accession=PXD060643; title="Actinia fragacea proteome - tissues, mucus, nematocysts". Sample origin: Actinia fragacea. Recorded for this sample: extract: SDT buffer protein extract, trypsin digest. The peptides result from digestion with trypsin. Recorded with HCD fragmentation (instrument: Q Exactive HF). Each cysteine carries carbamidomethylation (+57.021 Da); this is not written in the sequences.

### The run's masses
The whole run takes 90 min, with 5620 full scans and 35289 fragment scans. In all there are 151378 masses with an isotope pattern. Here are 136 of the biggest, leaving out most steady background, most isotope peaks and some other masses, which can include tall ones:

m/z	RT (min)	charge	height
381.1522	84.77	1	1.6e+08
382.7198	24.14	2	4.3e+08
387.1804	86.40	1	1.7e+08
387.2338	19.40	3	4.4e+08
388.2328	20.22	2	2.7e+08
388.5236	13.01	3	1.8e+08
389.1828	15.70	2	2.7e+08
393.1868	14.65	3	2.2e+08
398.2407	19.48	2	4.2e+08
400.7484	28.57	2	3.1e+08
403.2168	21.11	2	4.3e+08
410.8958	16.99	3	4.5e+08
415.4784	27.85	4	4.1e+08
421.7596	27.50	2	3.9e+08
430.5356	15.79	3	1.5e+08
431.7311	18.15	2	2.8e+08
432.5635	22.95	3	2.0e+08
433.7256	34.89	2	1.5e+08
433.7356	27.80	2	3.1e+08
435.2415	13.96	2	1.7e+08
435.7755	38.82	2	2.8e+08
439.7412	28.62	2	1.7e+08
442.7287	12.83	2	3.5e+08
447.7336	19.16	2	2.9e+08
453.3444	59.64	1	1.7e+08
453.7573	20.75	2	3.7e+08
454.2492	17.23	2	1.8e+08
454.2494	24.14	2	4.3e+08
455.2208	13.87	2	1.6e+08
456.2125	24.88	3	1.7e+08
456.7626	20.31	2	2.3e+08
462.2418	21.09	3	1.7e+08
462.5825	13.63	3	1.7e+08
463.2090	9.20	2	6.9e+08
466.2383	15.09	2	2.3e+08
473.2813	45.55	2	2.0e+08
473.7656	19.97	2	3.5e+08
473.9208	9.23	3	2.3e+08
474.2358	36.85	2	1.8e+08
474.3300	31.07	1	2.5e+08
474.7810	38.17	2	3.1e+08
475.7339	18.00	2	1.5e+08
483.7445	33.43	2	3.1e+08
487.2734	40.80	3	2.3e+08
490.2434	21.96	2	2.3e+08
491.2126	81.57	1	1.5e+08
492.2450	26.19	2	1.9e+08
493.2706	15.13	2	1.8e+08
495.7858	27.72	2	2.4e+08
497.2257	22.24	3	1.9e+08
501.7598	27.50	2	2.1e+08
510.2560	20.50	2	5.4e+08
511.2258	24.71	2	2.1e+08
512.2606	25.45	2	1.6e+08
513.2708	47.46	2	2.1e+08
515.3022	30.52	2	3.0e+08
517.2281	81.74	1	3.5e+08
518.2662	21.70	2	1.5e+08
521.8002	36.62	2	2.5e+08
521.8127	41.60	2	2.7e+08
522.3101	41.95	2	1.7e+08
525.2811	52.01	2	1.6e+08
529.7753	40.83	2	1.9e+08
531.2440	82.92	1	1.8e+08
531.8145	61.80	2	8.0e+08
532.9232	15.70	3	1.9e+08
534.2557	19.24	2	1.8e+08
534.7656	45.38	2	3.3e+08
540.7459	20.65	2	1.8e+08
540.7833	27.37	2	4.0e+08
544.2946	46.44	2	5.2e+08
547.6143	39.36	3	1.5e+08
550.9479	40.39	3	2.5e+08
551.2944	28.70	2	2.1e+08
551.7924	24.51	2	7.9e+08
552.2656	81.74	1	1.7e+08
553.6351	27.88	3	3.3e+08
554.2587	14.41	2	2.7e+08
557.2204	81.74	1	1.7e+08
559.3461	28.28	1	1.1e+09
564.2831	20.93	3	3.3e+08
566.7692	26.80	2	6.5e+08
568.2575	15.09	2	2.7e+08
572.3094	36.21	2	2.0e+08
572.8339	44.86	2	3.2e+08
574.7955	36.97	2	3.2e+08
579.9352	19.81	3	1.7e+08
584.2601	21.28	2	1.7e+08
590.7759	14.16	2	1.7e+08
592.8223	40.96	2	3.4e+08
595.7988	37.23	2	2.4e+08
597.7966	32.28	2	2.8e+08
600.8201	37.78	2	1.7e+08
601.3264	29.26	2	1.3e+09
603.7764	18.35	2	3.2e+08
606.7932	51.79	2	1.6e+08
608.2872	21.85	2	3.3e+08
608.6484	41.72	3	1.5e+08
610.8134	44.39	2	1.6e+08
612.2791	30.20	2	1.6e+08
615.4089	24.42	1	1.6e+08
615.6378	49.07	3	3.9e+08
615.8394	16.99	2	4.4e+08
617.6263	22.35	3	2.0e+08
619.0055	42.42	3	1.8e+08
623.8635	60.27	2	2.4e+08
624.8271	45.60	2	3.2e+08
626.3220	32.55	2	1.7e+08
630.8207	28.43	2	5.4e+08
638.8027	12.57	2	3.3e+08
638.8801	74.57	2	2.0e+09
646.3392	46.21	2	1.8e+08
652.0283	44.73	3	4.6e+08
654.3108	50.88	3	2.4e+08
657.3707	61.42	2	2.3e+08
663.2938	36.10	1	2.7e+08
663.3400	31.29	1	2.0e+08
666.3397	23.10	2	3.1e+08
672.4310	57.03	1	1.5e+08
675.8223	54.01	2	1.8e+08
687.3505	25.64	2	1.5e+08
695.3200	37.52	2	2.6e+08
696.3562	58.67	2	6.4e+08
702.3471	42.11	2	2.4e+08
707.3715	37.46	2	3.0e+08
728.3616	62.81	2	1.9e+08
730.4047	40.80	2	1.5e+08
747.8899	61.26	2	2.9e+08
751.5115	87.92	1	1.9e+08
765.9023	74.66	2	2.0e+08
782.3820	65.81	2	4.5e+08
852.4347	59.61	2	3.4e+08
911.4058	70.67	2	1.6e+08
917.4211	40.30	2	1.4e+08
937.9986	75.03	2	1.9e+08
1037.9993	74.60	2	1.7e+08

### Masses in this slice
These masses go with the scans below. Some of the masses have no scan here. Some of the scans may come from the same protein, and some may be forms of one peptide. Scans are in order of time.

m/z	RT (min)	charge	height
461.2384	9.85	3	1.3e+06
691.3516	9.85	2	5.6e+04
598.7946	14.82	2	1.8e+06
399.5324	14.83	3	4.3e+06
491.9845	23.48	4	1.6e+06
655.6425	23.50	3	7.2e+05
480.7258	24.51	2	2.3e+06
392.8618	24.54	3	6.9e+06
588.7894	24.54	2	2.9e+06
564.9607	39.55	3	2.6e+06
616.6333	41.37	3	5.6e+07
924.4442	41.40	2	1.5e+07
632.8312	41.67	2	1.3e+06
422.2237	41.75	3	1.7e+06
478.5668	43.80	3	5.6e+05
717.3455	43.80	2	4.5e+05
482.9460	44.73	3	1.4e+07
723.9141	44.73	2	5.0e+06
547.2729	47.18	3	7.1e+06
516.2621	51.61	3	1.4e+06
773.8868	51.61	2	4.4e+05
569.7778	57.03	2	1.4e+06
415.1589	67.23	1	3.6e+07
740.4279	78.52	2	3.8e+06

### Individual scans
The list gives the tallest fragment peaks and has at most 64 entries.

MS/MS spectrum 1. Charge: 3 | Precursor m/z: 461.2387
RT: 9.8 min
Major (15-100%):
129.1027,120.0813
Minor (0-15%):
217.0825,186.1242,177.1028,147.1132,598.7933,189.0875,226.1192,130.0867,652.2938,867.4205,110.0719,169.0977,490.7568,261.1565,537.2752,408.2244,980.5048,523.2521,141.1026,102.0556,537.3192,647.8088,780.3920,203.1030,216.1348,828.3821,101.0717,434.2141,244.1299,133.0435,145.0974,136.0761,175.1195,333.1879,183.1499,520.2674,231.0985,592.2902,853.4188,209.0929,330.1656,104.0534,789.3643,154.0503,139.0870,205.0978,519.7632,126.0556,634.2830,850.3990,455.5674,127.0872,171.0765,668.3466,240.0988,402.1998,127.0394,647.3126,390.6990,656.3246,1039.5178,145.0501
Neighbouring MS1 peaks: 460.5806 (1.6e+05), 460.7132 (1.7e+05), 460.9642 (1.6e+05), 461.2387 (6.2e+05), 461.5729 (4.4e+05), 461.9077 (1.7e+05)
Putative IDs: {"GKSELSKEDFNK": "99%"}
Source protein: Calbindin-32-like isoform X1 (LOC116306424, A0A6P8J2P9, Actinia tenebrosa)
Peak annotations: {"129.1027": "y1-H2O", "120.0813": "immonium F", "186.1242": "b2", "147.1132": "y1", "598.7933": "y10 2+", "130.0867": "y1-NH3", "652.2938": "y5", "867.4205": "y7", "169.0977": "b2-NH3", "490.7568": "y8 2+", "261.1565": "y2", "408.2244": "y3", "980.5048": "y8", "523.2521": "y4", "102.0556": "immonium E", "780.3920": "y6", "434.2141": "y7 2+", "244.1299": "y2-NH3", "330.1656": "internal-SEL", "634.2830": "y5-H2O", "850.3990": "y7-NH3", "402.1998": "b4", "390.6990": "y6 2+"}

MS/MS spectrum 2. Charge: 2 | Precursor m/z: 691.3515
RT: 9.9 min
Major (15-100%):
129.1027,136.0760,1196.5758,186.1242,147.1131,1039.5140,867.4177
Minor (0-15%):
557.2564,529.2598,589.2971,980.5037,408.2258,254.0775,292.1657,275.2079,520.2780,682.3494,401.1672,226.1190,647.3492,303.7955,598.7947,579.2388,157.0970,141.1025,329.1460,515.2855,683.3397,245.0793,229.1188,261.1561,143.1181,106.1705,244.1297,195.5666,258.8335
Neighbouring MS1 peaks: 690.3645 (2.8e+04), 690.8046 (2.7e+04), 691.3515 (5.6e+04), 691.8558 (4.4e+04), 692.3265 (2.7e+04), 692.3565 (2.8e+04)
Same neutral mass as scan 1, at another charge and at about the same time. Shared peaks include scan 1's b2, y1, y2, y3, y7, y8 and y10 2+.
Putative IDs: {"GKSELSKEDFNK": "99%"}
Source protein: Calbindin-32-like isoform X1 (LOC116306424, A0A6P8J2P9, Actinia tenebrosa)
Peak annotations: {"129.1027": "y1-H2O", "1196.5758": "y10", "186.1242": "b2", "147.1131": "y1", "867.4177": "y7", "980.5037": "y8", "408.2258": "y3", "682.3494": "precursor-H2O 2+", "598.7947": "y10 2+", "515.2855": "b5", "261.1561": "y2", "244.1297": "y2-NH3"}

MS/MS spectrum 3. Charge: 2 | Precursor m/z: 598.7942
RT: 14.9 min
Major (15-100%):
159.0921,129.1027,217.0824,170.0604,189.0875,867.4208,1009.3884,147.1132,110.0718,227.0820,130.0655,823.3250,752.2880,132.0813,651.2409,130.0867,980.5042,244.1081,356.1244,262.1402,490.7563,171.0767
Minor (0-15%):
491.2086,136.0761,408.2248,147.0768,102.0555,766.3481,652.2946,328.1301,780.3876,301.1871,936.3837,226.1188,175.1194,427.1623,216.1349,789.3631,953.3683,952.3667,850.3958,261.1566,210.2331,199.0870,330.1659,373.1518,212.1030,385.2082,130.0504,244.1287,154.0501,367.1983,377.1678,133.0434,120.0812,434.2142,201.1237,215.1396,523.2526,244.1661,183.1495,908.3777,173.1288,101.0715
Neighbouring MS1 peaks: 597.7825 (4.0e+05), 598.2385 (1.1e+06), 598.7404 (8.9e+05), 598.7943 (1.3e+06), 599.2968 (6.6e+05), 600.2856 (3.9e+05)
Against scan 2, this peptide measures about 185.11 Da lighter. The peaks in common include scan 2's y1, y2, y3, y7 and y8. Moved by the same mass: that scan's b5 to 330.1659 (b3 here).
Putative IDs: {"SELSKEDFNK": "99%"}
Source protein: Calbindin-32-like isoform X1 (LOC116306424, A0A6P8J2P9, Actinia tenebrosa)
Peak annotations: {"129.1027": "y1-H2O", "217.0824": "b2", "189.0875": "a2", "867.4208": "y7", "147.1132": "y1", "130.0867": "y1-NH3", "980.5042": "y8", "490.7563": "y8 2+", "408.2248": "y3", "102.0555": "immonium E", "652.2946": "y5", "780.3876": "y6", "789.3631": "b7", "850.3958": "y7-NH3", "261.1566": "y2", "330.1659": "b3", "244.1287": "y2-NH3", "120.0812": "immonium F", "434.2142": "y7 2+", "523.2526": "y4"}
Probably mixed in: WGEATCNDDK, charge 2, m/z 598.24; its peaks: b2 244.1081, y2 262.1402, b3 373.1518, y3 377.1678, y4 491.2086, y5 651.2409, y6 752.2880, y7 823.3250, y8 952.3667, y9 1009.3884

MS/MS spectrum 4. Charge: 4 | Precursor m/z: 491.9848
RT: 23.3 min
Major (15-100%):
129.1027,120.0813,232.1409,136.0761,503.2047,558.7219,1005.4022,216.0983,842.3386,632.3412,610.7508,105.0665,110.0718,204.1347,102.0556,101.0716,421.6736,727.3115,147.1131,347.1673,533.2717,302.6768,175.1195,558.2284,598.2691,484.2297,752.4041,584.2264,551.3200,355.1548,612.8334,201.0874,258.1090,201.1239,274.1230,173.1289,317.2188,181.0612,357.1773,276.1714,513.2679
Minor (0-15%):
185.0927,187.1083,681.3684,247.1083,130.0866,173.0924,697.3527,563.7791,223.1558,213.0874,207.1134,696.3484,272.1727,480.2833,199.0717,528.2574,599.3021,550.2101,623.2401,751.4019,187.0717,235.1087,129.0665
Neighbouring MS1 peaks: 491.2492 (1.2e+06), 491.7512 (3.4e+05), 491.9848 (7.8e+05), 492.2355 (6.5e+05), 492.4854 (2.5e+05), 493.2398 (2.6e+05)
Putative IDs: {"FKQEVLSQYDENHDGR": "99%"}
Source protein: Calbindin-32-like isoform X1 (LOC116306424, A0A6P8J2P9, Actinia tenebrosa)
Peak annotations: {"120.0813": "immonium F", "232.1409": "y2", "136.0761": "immonium Y", "503.2047": "y8 2+", "558.7219": "y9-NH3 2+", "1005.4022": "y8", "216.0983": "internal-SQ", "842.3386": "y7", "632.3412": "b5", "610.7508": "y10 2+", "110.0718": "immonium H", "102.0556": "immonium E", "101.0716": "immonium Q", "421.6736": "y7 2+", "727.3115": "y6", "347.1673": "y3", "533.2717": "b4", "175.1195": "y1", "558.2284": "y9-H2O 2+", "598.2691": "y5", "484.2297": "y4", "355.1548": "y6-H2O 2+", "258.1090": "internal-QE", "201.1239": "internal-LS", "173.1289": "internal-LS-CO", "357.1773": "internal-QEV", "276.1714": "b2"}

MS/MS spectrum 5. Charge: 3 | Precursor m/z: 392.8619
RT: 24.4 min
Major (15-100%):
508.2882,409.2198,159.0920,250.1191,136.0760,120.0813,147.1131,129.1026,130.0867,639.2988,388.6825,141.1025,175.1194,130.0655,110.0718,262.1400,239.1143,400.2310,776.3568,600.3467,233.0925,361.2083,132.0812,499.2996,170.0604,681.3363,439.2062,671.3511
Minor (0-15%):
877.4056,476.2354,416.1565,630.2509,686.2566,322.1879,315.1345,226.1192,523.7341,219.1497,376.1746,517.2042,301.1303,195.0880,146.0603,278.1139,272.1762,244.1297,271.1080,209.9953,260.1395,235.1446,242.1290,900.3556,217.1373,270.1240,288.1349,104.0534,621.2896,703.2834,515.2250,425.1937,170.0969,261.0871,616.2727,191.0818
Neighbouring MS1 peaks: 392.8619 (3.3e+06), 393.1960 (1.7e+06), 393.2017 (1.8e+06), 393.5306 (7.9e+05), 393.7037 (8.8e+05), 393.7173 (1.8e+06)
Putative IDs: {"IWTHYDVDK": "99%"}
Source protein: Calbindin-32-like isoform X1 (LOC116306424, A0A6P8J2P9, Actinia tenebrosa)
Peak annotations: {"159.0920": "immonium W", "136.0760": "immonium Y", "147.1131": "y1", "129.1026": "y1-H2O", "130.0867": "y1-NH3", "639.2988": "y5", "388.6825": "y6 2+", "110.0718": "immonium H", "262.1400": "y2", "776.3568": "y6", "361.2083": "y3", "439.2062": "y7 2+", "877.4056": "y7", "476.2354": "y4", "416.1565": "internal-HYD", "523.7341": "y8-NH3 2+", "517.2042": "internal-THYD", "272.1762": "a2", "244.1297": "y2-H2O", "621.2896": "y5-H2O", "515.2250": "internal-HYDV", "425.1937": "internal-WTH"}

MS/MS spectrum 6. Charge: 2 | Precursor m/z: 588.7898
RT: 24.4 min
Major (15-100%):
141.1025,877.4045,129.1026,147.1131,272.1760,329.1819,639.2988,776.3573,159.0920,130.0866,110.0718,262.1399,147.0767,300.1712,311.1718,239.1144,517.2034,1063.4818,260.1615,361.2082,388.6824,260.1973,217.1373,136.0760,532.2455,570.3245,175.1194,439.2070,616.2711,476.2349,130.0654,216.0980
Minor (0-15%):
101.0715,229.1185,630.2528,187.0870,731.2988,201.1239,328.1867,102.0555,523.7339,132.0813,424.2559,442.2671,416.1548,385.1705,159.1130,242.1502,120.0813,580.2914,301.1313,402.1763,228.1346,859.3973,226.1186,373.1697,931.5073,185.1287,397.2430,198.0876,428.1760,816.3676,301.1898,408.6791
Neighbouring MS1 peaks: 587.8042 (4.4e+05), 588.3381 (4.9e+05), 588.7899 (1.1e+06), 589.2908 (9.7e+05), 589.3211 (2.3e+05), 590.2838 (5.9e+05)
The same neutral mass as scan 5, in a different charge state and at about the same time. Shared peaks include that scan's y2, y3, y4, y5, y6, y6 2+, y7 and y7 2+.
Putative IDs: {"IWTHYDVDK": "99%"}
Source protein: Calbindin-32-like isoform X1 (LOC116306424, A0A6P8J2P9, Actinia tenebrosa)
Peak annotations: {"877.4045": "y7", "129.1026": "y1-H2O", "147.1131": "y1", "272.1760": "a2", "639.2988": "y5", "776.3573": "y6", "159.0920": "immonium W", "130.0866": "y1-NH3", "110.0718": "immonium H", "262.1399": "y2", "300.1712": "b2", "239.1144": "internal-TH", "517.2034": "internal-THYD", "1063.4818": "y8", "361.2082": "y3", "388.6824": "y6 2+", "136.0760": "immonium Y", "532.2455": "y8 2+", "439.2070": "y7 2+", "476.2349": "y4", "523.7339": "y8-NH3 2+", "416.1548": "internal-HYD", "301.1313": "internal-HY", "402.1763": "internal-THY", "859.3973": "y7-H2O", "816.3676": "b6"}

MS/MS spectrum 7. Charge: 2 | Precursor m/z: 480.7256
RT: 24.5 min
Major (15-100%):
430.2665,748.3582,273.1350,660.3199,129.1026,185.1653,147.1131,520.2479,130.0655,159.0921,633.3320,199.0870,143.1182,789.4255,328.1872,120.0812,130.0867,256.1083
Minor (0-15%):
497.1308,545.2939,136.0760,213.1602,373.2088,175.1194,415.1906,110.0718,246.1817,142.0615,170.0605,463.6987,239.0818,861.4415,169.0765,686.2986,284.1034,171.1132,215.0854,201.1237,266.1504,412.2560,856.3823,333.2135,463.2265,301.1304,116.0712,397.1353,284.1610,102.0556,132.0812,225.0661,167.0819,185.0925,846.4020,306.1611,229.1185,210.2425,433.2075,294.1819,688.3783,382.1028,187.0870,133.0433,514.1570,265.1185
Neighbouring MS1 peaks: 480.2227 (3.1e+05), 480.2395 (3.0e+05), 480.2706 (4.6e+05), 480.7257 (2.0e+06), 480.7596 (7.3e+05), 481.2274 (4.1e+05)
Putative IDs: {"NWDDPSVK": "99%"}
Source protein: Endoplasmic reticulum chaperone BIP (LOC116298213, A0A6P8IAZ2, Actinia tenebrosa)
Peak annotations: {"430.2665": "y4", "273.1350": "a2", "660.3199": "y6", "129.1026": "y1-H2O", "147.1131": "y1", "159.0921": "immonium W", "130.0867": "y1-NH3", "545.2939": "y5", "415.1906": "y7-NH3 2+", "246.1817": "y2", "284.1034": "b2-NH3", "266.1504": "internal-PSV-H2O", "412.2560": "y4-H2O", "333.2135": "y3", "301.1304": "b2", "284.1610": "internal-PSV", "846.4020": "y7", "514.1570": "b4-NH3"}

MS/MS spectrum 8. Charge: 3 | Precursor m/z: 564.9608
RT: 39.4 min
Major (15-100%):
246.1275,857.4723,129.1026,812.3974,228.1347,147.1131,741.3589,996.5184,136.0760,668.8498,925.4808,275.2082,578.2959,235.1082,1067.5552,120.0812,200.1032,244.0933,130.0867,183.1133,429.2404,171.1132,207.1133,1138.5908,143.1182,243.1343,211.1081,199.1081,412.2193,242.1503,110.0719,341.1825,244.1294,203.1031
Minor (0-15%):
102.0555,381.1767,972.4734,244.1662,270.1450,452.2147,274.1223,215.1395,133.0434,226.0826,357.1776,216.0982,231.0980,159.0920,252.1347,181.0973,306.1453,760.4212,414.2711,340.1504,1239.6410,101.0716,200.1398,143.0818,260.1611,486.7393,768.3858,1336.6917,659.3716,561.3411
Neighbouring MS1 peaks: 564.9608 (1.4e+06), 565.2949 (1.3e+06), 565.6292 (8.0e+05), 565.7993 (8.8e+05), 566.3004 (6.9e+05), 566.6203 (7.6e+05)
Putative IDs: {"INEPTAAAIAYGMDKK": "99%"}
Source protein: Endoplasmic reticulum chaperone BIP (LOC116298213, A0A6P8IAZ2, Actinia tenebrosa)
Peak annotations: {"129.1026": "y1-H2O", "812.3974": "y7", "228.1347": "b2", "147.1131": "y1", "741.3589": "y6", "996.5184": "y9", "136.0760": "immonium Y", "668.8498": "y13 2+", "925.4808": "y8", "275.2082": "y2", "578.2959": "y5", "1067.5552": "y10", "130.0867": "y1-NH3", "1138.5908": "y11", "211.1081": "b2-NH3", "412.2193": "internal-PTAAA", "341.1825": "internal-PTAA", "244.1294": "internal-TAA", "102.0555": "immonium E", "270.1450": "internal-PTA", "357.1776": "b3", "252.1347": "y4-H2O 2+", "340.1504": "b3-NH3", "1239.6410": "y12", "200.1398": "a2", "768.3858": "b8", "1336.6917": "y13"}

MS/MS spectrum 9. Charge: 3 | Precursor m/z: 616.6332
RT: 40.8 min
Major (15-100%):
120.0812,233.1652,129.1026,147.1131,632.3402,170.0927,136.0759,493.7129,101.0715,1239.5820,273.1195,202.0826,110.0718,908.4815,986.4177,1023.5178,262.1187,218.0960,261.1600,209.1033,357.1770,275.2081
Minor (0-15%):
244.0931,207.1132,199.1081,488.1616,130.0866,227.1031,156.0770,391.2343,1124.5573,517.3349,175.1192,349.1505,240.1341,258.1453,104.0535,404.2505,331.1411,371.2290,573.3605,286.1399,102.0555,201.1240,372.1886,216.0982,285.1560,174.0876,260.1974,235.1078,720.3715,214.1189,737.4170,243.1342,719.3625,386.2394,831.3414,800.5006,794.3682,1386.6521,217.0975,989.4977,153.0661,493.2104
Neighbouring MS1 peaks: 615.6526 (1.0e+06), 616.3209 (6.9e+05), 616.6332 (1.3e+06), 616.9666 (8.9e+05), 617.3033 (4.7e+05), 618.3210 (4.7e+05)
Putative IDs: {"IFNSFDTDGNGYIEKK": "99%"}
Source protein: Calbindin-32-like isoform X1 (LOC116306424, A0A6P8J2P9, Actinia tenebrosa)
Peak annotations: {"120.0812": "immonium F", "233.1652": "a2", "129.1026": "y1-H2O", "147.1131": "y1", "136.0759": "immonium Y", "1239.5820": "y11", "908.4815": "y8", "1023.5178": "y9", "261.1600": "b2", "275.2081": "y2", "130.0866": "y1-NH3", "1124.5573": "y10", "517.3349": "y4", "349.1505": "internal-FNS", "404.2505": "y3", "331.1411": "internal-FNS-H2O", "371.2290": "internal-IEK", "102.0555": "immonium E", "737.4170": "y6", "386.2394": "y3-H2O", "794.3682": "y14 2+", "1386.6521": "y12"}

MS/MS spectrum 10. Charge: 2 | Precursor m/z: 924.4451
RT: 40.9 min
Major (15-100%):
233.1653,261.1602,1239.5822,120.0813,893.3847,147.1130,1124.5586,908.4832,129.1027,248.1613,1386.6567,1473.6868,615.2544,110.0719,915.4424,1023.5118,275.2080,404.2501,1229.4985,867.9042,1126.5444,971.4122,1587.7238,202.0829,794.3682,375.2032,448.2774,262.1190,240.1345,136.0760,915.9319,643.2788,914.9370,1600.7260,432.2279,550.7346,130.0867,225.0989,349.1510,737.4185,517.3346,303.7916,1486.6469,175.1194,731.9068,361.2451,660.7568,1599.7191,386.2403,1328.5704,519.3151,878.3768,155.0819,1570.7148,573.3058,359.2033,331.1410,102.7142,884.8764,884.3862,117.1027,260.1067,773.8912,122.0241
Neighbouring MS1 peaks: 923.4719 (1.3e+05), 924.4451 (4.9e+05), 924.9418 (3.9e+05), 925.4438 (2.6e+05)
Same neutral mass as scan 9, at another charge and at about the same time. Shared peaks include that scan's y4, y6, y8, y9, y10, y11, y12 and y14 2+.
Putative IDs: {"IFNSFDTDGNGYIEKK": "99%"}
Source protein: Calbindin-32-like isoform X1 (LOC116306424, A0A6P8J2P9, Actinia tenebrosa)
Peak annotations: {"233.1653": "a2", "261.1602": "b2", "1239.5822": "y11", "120.0813": "immonium F", "147.1130": "y1", "1124.5586": "y10", "908.4832": "y8", "129.1027": "y1-H2O", "1386.6567": "y12", "1473.6868": "y13", "915.4424": "precursor-H2O 2+", "1023.5118": "y9", "275.2080": "y2", "404.2501": "y3", "867.9042": "y15 2+", "1587.7238": "y14", "202.0829": "internal-NS", "794.3682": "y14 2+", "375.2032": "b3", "262.1190": "internal-FN", "136.0760": "immonium Y", "915.9319": "precursor-NH3 2+", "130.0867": "y1-NH3", "349.1510": "internal-FNS", "737.4185": "y6", "517.3346": "y4", "386.2403": "y3-H2O", "1570.7148": "y14-NH3", "331.1410": "internal-FNS-H2O"}

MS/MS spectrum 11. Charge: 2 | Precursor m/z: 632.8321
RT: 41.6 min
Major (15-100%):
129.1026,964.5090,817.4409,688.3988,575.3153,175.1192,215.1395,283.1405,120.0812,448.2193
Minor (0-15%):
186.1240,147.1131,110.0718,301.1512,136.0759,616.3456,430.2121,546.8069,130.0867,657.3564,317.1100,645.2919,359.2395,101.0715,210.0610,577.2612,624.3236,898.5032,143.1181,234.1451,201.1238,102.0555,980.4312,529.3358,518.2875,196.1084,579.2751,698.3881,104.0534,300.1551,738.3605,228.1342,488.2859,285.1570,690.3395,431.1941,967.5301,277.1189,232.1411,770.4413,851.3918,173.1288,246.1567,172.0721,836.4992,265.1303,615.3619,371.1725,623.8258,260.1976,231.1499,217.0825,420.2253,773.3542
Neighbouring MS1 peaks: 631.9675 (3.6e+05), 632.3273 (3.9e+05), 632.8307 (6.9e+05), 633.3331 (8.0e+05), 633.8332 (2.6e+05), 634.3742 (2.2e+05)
Putative IDs: {"DGKFELSELAR": "99%"}
Source protein: Calbindin-32-like isoform X1 (LOC116306424, A0A6P8J2P9, Actinia tenebrosa)
Peak annotations: {"964.5090": "y8", "817.4409": "y7", "688.3988": "y6", "575.3153": "y5", "175.1192": "y1", "283.1405": "b3-H2O", "120.0812": "immonium F", "448.2193": "b4", "186.1240": "internal-GK", "301.1512": "b3", "430.2121": "b4-H2O", "546.8069": "y9 2+", "359.2395": "y3", "577.2612": "b5", "624.3236": "precursor-NH3 2+", "201.1238": "internal-LS", "102.0555": "immonium E", "488.2859": "y4", "690.3395": "b6", "431.1941": "b4-NH3", "277.1189": "internal-FE", "173.1288": "internal-LS-CO", "246.1567": "y2", "623.8258": "precursor-H2O 2+", "217.0825": "internal-SE", "420.2253": "a4"}

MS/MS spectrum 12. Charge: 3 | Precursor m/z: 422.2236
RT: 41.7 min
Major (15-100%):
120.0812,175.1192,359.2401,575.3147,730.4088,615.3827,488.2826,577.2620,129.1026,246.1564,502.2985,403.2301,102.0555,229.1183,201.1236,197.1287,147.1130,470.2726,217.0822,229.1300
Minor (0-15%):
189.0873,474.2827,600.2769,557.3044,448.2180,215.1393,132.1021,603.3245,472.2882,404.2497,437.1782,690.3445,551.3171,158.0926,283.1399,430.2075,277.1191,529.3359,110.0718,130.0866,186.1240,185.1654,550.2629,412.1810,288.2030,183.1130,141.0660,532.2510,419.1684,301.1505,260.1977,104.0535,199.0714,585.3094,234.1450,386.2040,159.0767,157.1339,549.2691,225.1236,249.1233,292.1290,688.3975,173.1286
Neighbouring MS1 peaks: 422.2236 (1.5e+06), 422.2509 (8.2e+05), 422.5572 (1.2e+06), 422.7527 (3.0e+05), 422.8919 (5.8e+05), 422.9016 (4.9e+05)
The same neutral mass as scan 11, in a different charge state and at about the same time. The peaks in common include that scan's b5, b6, y1, y2, y3, y4, y5 and y6.
Putative IDs: {"DGKFELSELAR": "99%"}
Source protein: Calbindin-32-like isoform X1 (LOC116306424, A0A6P8J2P9, Actinia tenebrosa)
Peak annotations: {"120.0812": "immonium F", "175.1192": "y1", "359.2401": "y3", "575.3147": "y5", "488.2826": "y4", "577.2620": "b5", "246.1564": "y2", "102.0555": "immonium E", "201.1236": "internal-LS", "470.2726": "y4-H2O", "217.0822": "internal-SE", "229.1300": "y2-NH3", "189.0873": "internal-SE-CO", "557.3044": "y5-H2O", "448.2180": "b4", "690.3445": "b6", "158.0926": "y1-NH3", "283.1399": "b3-H2O", "430.2075": "b4-H2O", "277.1191": "internal-FE", "186.1240": "internal-GK", "183.1130": "internal-LS-H2O", "301.1505": "b3", "199.0714": "internal-SE-H2O", "549.2691": "a5", "249.1233": "internal-FE-CO", "688.3975": "y6", "173.1286": "internal-LS-CO"}

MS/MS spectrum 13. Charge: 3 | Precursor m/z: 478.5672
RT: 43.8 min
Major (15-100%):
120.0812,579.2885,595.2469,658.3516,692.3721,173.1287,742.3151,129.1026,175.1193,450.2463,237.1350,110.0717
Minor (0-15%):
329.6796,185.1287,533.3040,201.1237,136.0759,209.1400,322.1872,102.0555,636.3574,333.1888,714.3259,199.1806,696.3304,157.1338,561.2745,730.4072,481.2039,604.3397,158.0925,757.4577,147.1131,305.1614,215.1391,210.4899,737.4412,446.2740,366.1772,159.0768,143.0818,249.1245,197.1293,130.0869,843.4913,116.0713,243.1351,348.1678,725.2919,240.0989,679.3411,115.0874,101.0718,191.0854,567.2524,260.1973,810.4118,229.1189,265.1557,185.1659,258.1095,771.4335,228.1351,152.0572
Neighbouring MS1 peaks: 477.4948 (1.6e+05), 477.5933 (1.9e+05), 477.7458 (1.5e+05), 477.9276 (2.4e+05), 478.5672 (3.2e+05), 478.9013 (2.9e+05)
Putative IDs: {"HVEDNFIEQFR": "99%"}
Source protein: Calbindin-32-like isoform X1 (LOC116306424, A0A6P8J2P9, Actinia tenebrosa)
Peak annotations: {"120.0812": "immonium F", "579.2885": "y4", "595.2469": "b5", "692.3721": "y5", "742.3151": "b6", "175.1193": "y1", "450.2463": "y3", "237.1350": "b2", "110.0717": "immonium H", "201.1237": "internal-VE-CO", "209.1400": "a2", "322.1872": "y2", "102.0555": "immonium E", "561.2745": "y4-H2O", "481.2039": "b4", "158.0925": "y1-NH3", "305.1614": "y2-NH3", "215.1391": "internal-IE-CO", "366.1772": "b3", "243.1351": "internal-IE", "348.1678": "b3-H2O", "725.2919": "b6-NH3", "240.0989": "internal-EQ-H2O", "101.0718": "immonium Q", "567.2524": "a5", "229.1189": "internal-VE", "258.1095": "internal-EQ"}

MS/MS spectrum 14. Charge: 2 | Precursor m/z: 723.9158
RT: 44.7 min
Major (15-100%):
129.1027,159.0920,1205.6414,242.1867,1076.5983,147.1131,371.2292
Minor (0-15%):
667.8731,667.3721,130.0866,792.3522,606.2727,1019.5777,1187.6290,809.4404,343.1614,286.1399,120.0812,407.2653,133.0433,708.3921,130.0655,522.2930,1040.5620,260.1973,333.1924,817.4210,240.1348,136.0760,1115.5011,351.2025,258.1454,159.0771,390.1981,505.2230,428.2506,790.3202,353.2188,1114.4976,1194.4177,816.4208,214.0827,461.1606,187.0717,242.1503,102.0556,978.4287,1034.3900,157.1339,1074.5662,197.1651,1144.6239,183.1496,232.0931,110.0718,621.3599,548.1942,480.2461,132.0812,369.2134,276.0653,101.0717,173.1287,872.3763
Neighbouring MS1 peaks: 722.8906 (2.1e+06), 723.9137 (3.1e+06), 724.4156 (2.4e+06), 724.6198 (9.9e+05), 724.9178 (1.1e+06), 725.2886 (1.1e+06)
Putative IDs: {"LKEGPITSVDFIK": "99%"}
Source protein: Calbindin-32-like isoform X1 (LOC116306424, A0A6P8J2P9, Actinia tenebrosa)
Peak annotations: {"129.1027": "y1-H2O", "1205.6414": "y11", "242.1867": "b2", "1076.5983": "y10", "147.1131": "y1", "371.2292": "b3", "667.8731": "y12 2+ isotope", "667.3721": "y12 2+", "130.0866": "y1-NH3", "1019.5777": "y9", "1187.6290": "b11", "809.4404": "y7", "120.0812": "immonium F", "407.2653": "y3", "708.3921": "y6", "522.2930": "y4", "1040.5620": "b10", "260.1973": "y2", "240.1348": "internal-KE-H2O", "258.1454": "internal-KE", "159.0771": "internal-EG-CO", "428.2506": "b4", "353.2188": "b3-H2O", "187.0717": "internal-EG", "102.0556": "immonium E", "621.3599": "y5", "369.2134": "internal-GPIT"}

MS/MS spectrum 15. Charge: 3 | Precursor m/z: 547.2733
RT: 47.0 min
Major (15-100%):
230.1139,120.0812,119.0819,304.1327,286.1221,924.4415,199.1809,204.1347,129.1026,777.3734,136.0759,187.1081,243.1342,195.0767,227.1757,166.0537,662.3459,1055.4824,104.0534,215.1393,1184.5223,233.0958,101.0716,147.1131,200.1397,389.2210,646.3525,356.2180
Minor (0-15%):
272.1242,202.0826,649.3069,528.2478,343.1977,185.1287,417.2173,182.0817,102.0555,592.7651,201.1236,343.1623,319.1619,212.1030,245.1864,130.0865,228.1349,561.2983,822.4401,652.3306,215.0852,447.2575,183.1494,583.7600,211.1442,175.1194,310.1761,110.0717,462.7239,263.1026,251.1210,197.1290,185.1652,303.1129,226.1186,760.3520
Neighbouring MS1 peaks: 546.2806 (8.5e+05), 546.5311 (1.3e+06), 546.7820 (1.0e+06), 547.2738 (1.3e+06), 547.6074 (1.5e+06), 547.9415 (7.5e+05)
Putative IDs: {"TQILEMFDTNKDGK": "99%"}
Source protein: Calbindin-32-like isoform X1 (LOC116306424, A0A6P8J2P9, Actinia tenebrosa)
Peak annotations: {"230.1139": "b2", "120.0812": "immonium F", "924.4415": "y8", "199.1809": "internal-IL-CO", "204.1347": "y2", "129.1026": "y1-H2O", "777.3734": "y7", "187.1081": "y2-NH3", "243.1342": "internal-LE", "227.1757": "internal-IL", "662.3459": "y6", "1055.4824": "y9", "104.0534": "immonium M", "215.1393": "internal-LE-CO", "1184.5223": "y10", "101.0716": "immonium Q", "147.1131": "y1", "356.2180": "internal-ILE", "649.3069": "y11 2+", "528.2478": "y9 2+", "343.1977": "b3", "102.0555": "immonium E", "592.7651": "y10 2+", "319.1619": "y3", "212.1030": "b2-H2O", "130.0865": "y1-NH3", "561.2983": "y5", "447.2575": "y4", "583.7600": "y10-H2O 2+", "462.7239": "y8 2+", "263.1026": "internal-FD", "760.3520": "y7-NH3"}

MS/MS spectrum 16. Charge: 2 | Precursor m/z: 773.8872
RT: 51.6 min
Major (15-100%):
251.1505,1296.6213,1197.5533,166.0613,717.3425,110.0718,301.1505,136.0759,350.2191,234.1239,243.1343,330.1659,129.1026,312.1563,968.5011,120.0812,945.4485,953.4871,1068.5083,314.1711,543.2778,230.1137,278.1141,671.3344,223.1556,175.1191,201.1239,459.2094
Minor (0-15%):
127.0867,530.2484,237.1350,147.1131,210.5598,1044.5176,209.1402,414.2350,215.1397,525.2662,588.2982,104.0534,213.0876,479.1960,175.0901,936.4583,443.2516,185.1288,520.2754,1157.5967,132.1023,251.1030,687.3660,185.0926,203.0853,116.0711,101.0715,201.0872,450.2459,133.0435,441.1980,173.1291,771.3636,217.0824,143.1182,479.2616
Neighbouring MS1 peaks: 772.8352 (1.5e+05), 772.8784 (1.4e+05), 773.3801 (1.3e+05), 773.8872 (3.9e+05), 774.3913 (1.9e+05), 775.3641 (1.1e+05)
Relative to scan 13, this peptide measures about 113.08 Da heavier. Shared peaks include that scan's y1 and y3. Moved by the same mass: scan 13's b2 to 350.2191 (b3 here), b3 to 479.2616 (b4 here).
Putative IDs: {"IHVEDNFIEQFR": "99%"}
Source protein: Calbindin-32-like isoform X1 (LOC116306424, A0A6P8J2P9, Actinia tenebrosa)
Peak annotations: {"251.1505": "b2", "1296.6213": "y10", "1197.5533": "y9", "717.3425": "y11 2+", "110.0718": "immonium H", "350.2191": "b3", "243.1343": "internal-IE", "120.0812": "immonium F", "953.4871": "y7", "1068.5083": "y8", "223.1556": "a2", "175.1191": "y1", "237.1350": "internal-HV", "209.1402": "internal-HV-CO", "215.1397": "internal-IE-CO", "936.4583": "y7-NH3", "101.0715": "immonium Q", "450.2459": "y3", "479.2616": "b4"}

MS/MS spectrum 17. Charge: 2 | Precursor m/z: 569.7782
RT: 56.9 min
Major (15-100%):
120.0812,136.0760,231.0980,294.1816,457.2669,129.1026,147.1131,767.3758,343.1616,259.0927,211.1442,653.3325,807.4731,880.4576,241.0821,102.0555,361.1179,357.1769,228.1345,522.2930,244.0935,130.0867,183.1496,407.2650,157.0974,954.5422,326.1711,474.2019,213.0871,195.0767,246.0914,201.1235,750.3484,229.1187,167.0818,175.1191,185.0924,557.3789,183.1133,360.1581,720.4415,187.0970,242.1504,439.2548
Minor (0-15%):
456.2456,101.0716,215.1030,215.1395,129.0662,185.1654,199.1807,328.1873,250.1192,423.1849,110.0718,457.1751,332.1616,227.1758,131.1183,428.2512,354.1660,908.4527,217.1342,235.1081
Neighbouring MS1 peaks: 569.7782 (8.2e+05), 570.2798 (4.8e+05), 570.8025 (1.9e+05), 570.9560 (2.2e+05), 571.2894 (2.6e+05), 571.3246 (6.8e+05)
Putative IDs: {"EELNMDLFK": "99%"}
Source protein: Endoplasmic reticulum chaperone BIP (LOC116298213, A0A6P8IAZ2, Actinia tenebrosa)
Peak annotations: {"120.0812": "immonium F", "231.0980": "a2", "294.1816": "y2", "129.1026": "y1-H2O", "147.1131": "y1", "767.3758": "y6", "259.0927": "b2", "653.3325": "y5", "880.4576": "y7", "241.0821": "b2-H2O", "102.0555": "a1", "361.1179": "internal-NMD", "357.1769": "internal-ELN", "522.2930": "y4", "130.0867": "y1-NH3", "407.2650": "y3", "474.2019": "internal-LNMD", "750.3484": "y6-NH3", "360.1581": "internal-MDL", "354.1660": "b3-H2O"}

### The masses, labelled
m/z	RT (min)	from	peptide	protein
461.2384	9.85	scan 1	GKSELSKEDFNK	Calbindin-32-like isoform X1 (A0A6P8J2P9)
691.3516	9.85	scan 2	GKSELSKEDFNK	Calbindin-32-like isoform X1 (A0A6P8J2P9)
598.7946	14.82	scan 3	SELSKEDFNK	Calbindin-32-like isoform X1 (A0A6P8J2P9)
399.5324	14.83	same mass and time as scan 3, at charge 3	SELSKEDFNK	Calbindin-32-like isoform X1 (A0A6P8J2P9)
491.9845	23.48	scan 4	FKQEVLSQYDENHDGR	Calbindin-32-like isoform X1 (A0A6P8J2P9)
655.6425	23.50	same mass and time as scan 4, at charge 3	FKQEVLSQYDENHDGR	Calbindin-32-like isoform X1 (A0A6P8J2P9)
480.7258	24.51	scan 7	NWDDPSVK	Endoplasmic reticulum chaperone BIP (A0A6P8IAZ2)
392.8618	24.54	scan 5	IWTHYDVDK	Calbindin-32-like isoform X1 (A0A6P8J2P9)
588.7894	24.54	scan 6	IWTHYDVDK	Calbindin-32-like isoform X1 (A0A6P8J2P9)
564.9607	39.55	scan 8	INEPTAAAIAYGMDKK	Endoplasmic reticulum chaperone BIP (A0A6P8IAZ2)
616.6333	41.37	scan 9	IFNSFDTDGNGYIEKK	Calbindin-32-like isoform X1 (A0A6P8J2P9)
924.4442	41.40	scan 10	IFNSFDTDGNGYIEKK	Calbindin-32-like isoform X1 (A0A6P8J2P9)
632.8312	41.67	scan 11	DGKFELSELAR	Calbindin-32-like isoform X1 (A0A6P8J2P9)
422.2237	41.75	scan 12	DGKFELSELAR	Calbindin-32-like isoform X1 (A0A6P8J2P9)
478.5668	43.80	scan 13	HVEDNFIEQFR	Calbindin-32-like isoform X1 (A0A6P8J2P9)
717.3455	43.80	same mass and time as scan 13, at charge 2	HVEDNFIEQFR	Calbindin-32-like isoform X1 (A0A6P8J2P9)
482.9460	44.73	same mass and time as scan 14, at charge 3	LKEGPITSVDFIK	Calbindin-32-like isoform X1 (A0A6P8J2P9)
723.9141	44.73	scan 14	LKEGPITSVDFIK	Calbindin-32-like isoform X1 (A0A6P8J2P9)
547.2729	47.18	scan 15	TQILEMFDTNKDGK	Calbindin-32-like isoform X1 (A0A6P8J2P9)
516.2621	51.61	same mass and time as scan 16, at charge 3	IHVEDNFIEQFR	Calbindin-32-like isoform X1 (A0A6P8J2P9)
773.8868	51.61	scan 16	IHVEDNFIEQFR	Calbindin-32-like isoform X1 (A0A6P8J2P9)
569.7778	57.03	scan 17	EELNMDLFK	Endoplasmic reticulum chaperone BIP (A0A6P8IAZ2)
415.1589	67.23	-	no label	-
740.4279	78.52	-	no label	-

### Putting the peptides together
- Scans 1, 2, 3, 4, 5, 6, 9, 10, 11, 12, 13, 14, 15 and 16: 10 peptides of Calbindin-32-like isoform X1 (LOC116306424, A0A6P8J2P9, Actinia tenebrosa). These scans cover residues 19-34, 60-75, 97-118, 163-173, 175-198 and 243-256 of its 269 residues.
- Scans 7, 8 and 17: 3 peptides of Endoplasmic reticulum chaperone BIP (LOC116298213, A0A6P8IAZ2, Actinia tenebrosa). These scans cover residues 110-117, 206-221 and 335-343 of its 669 residues.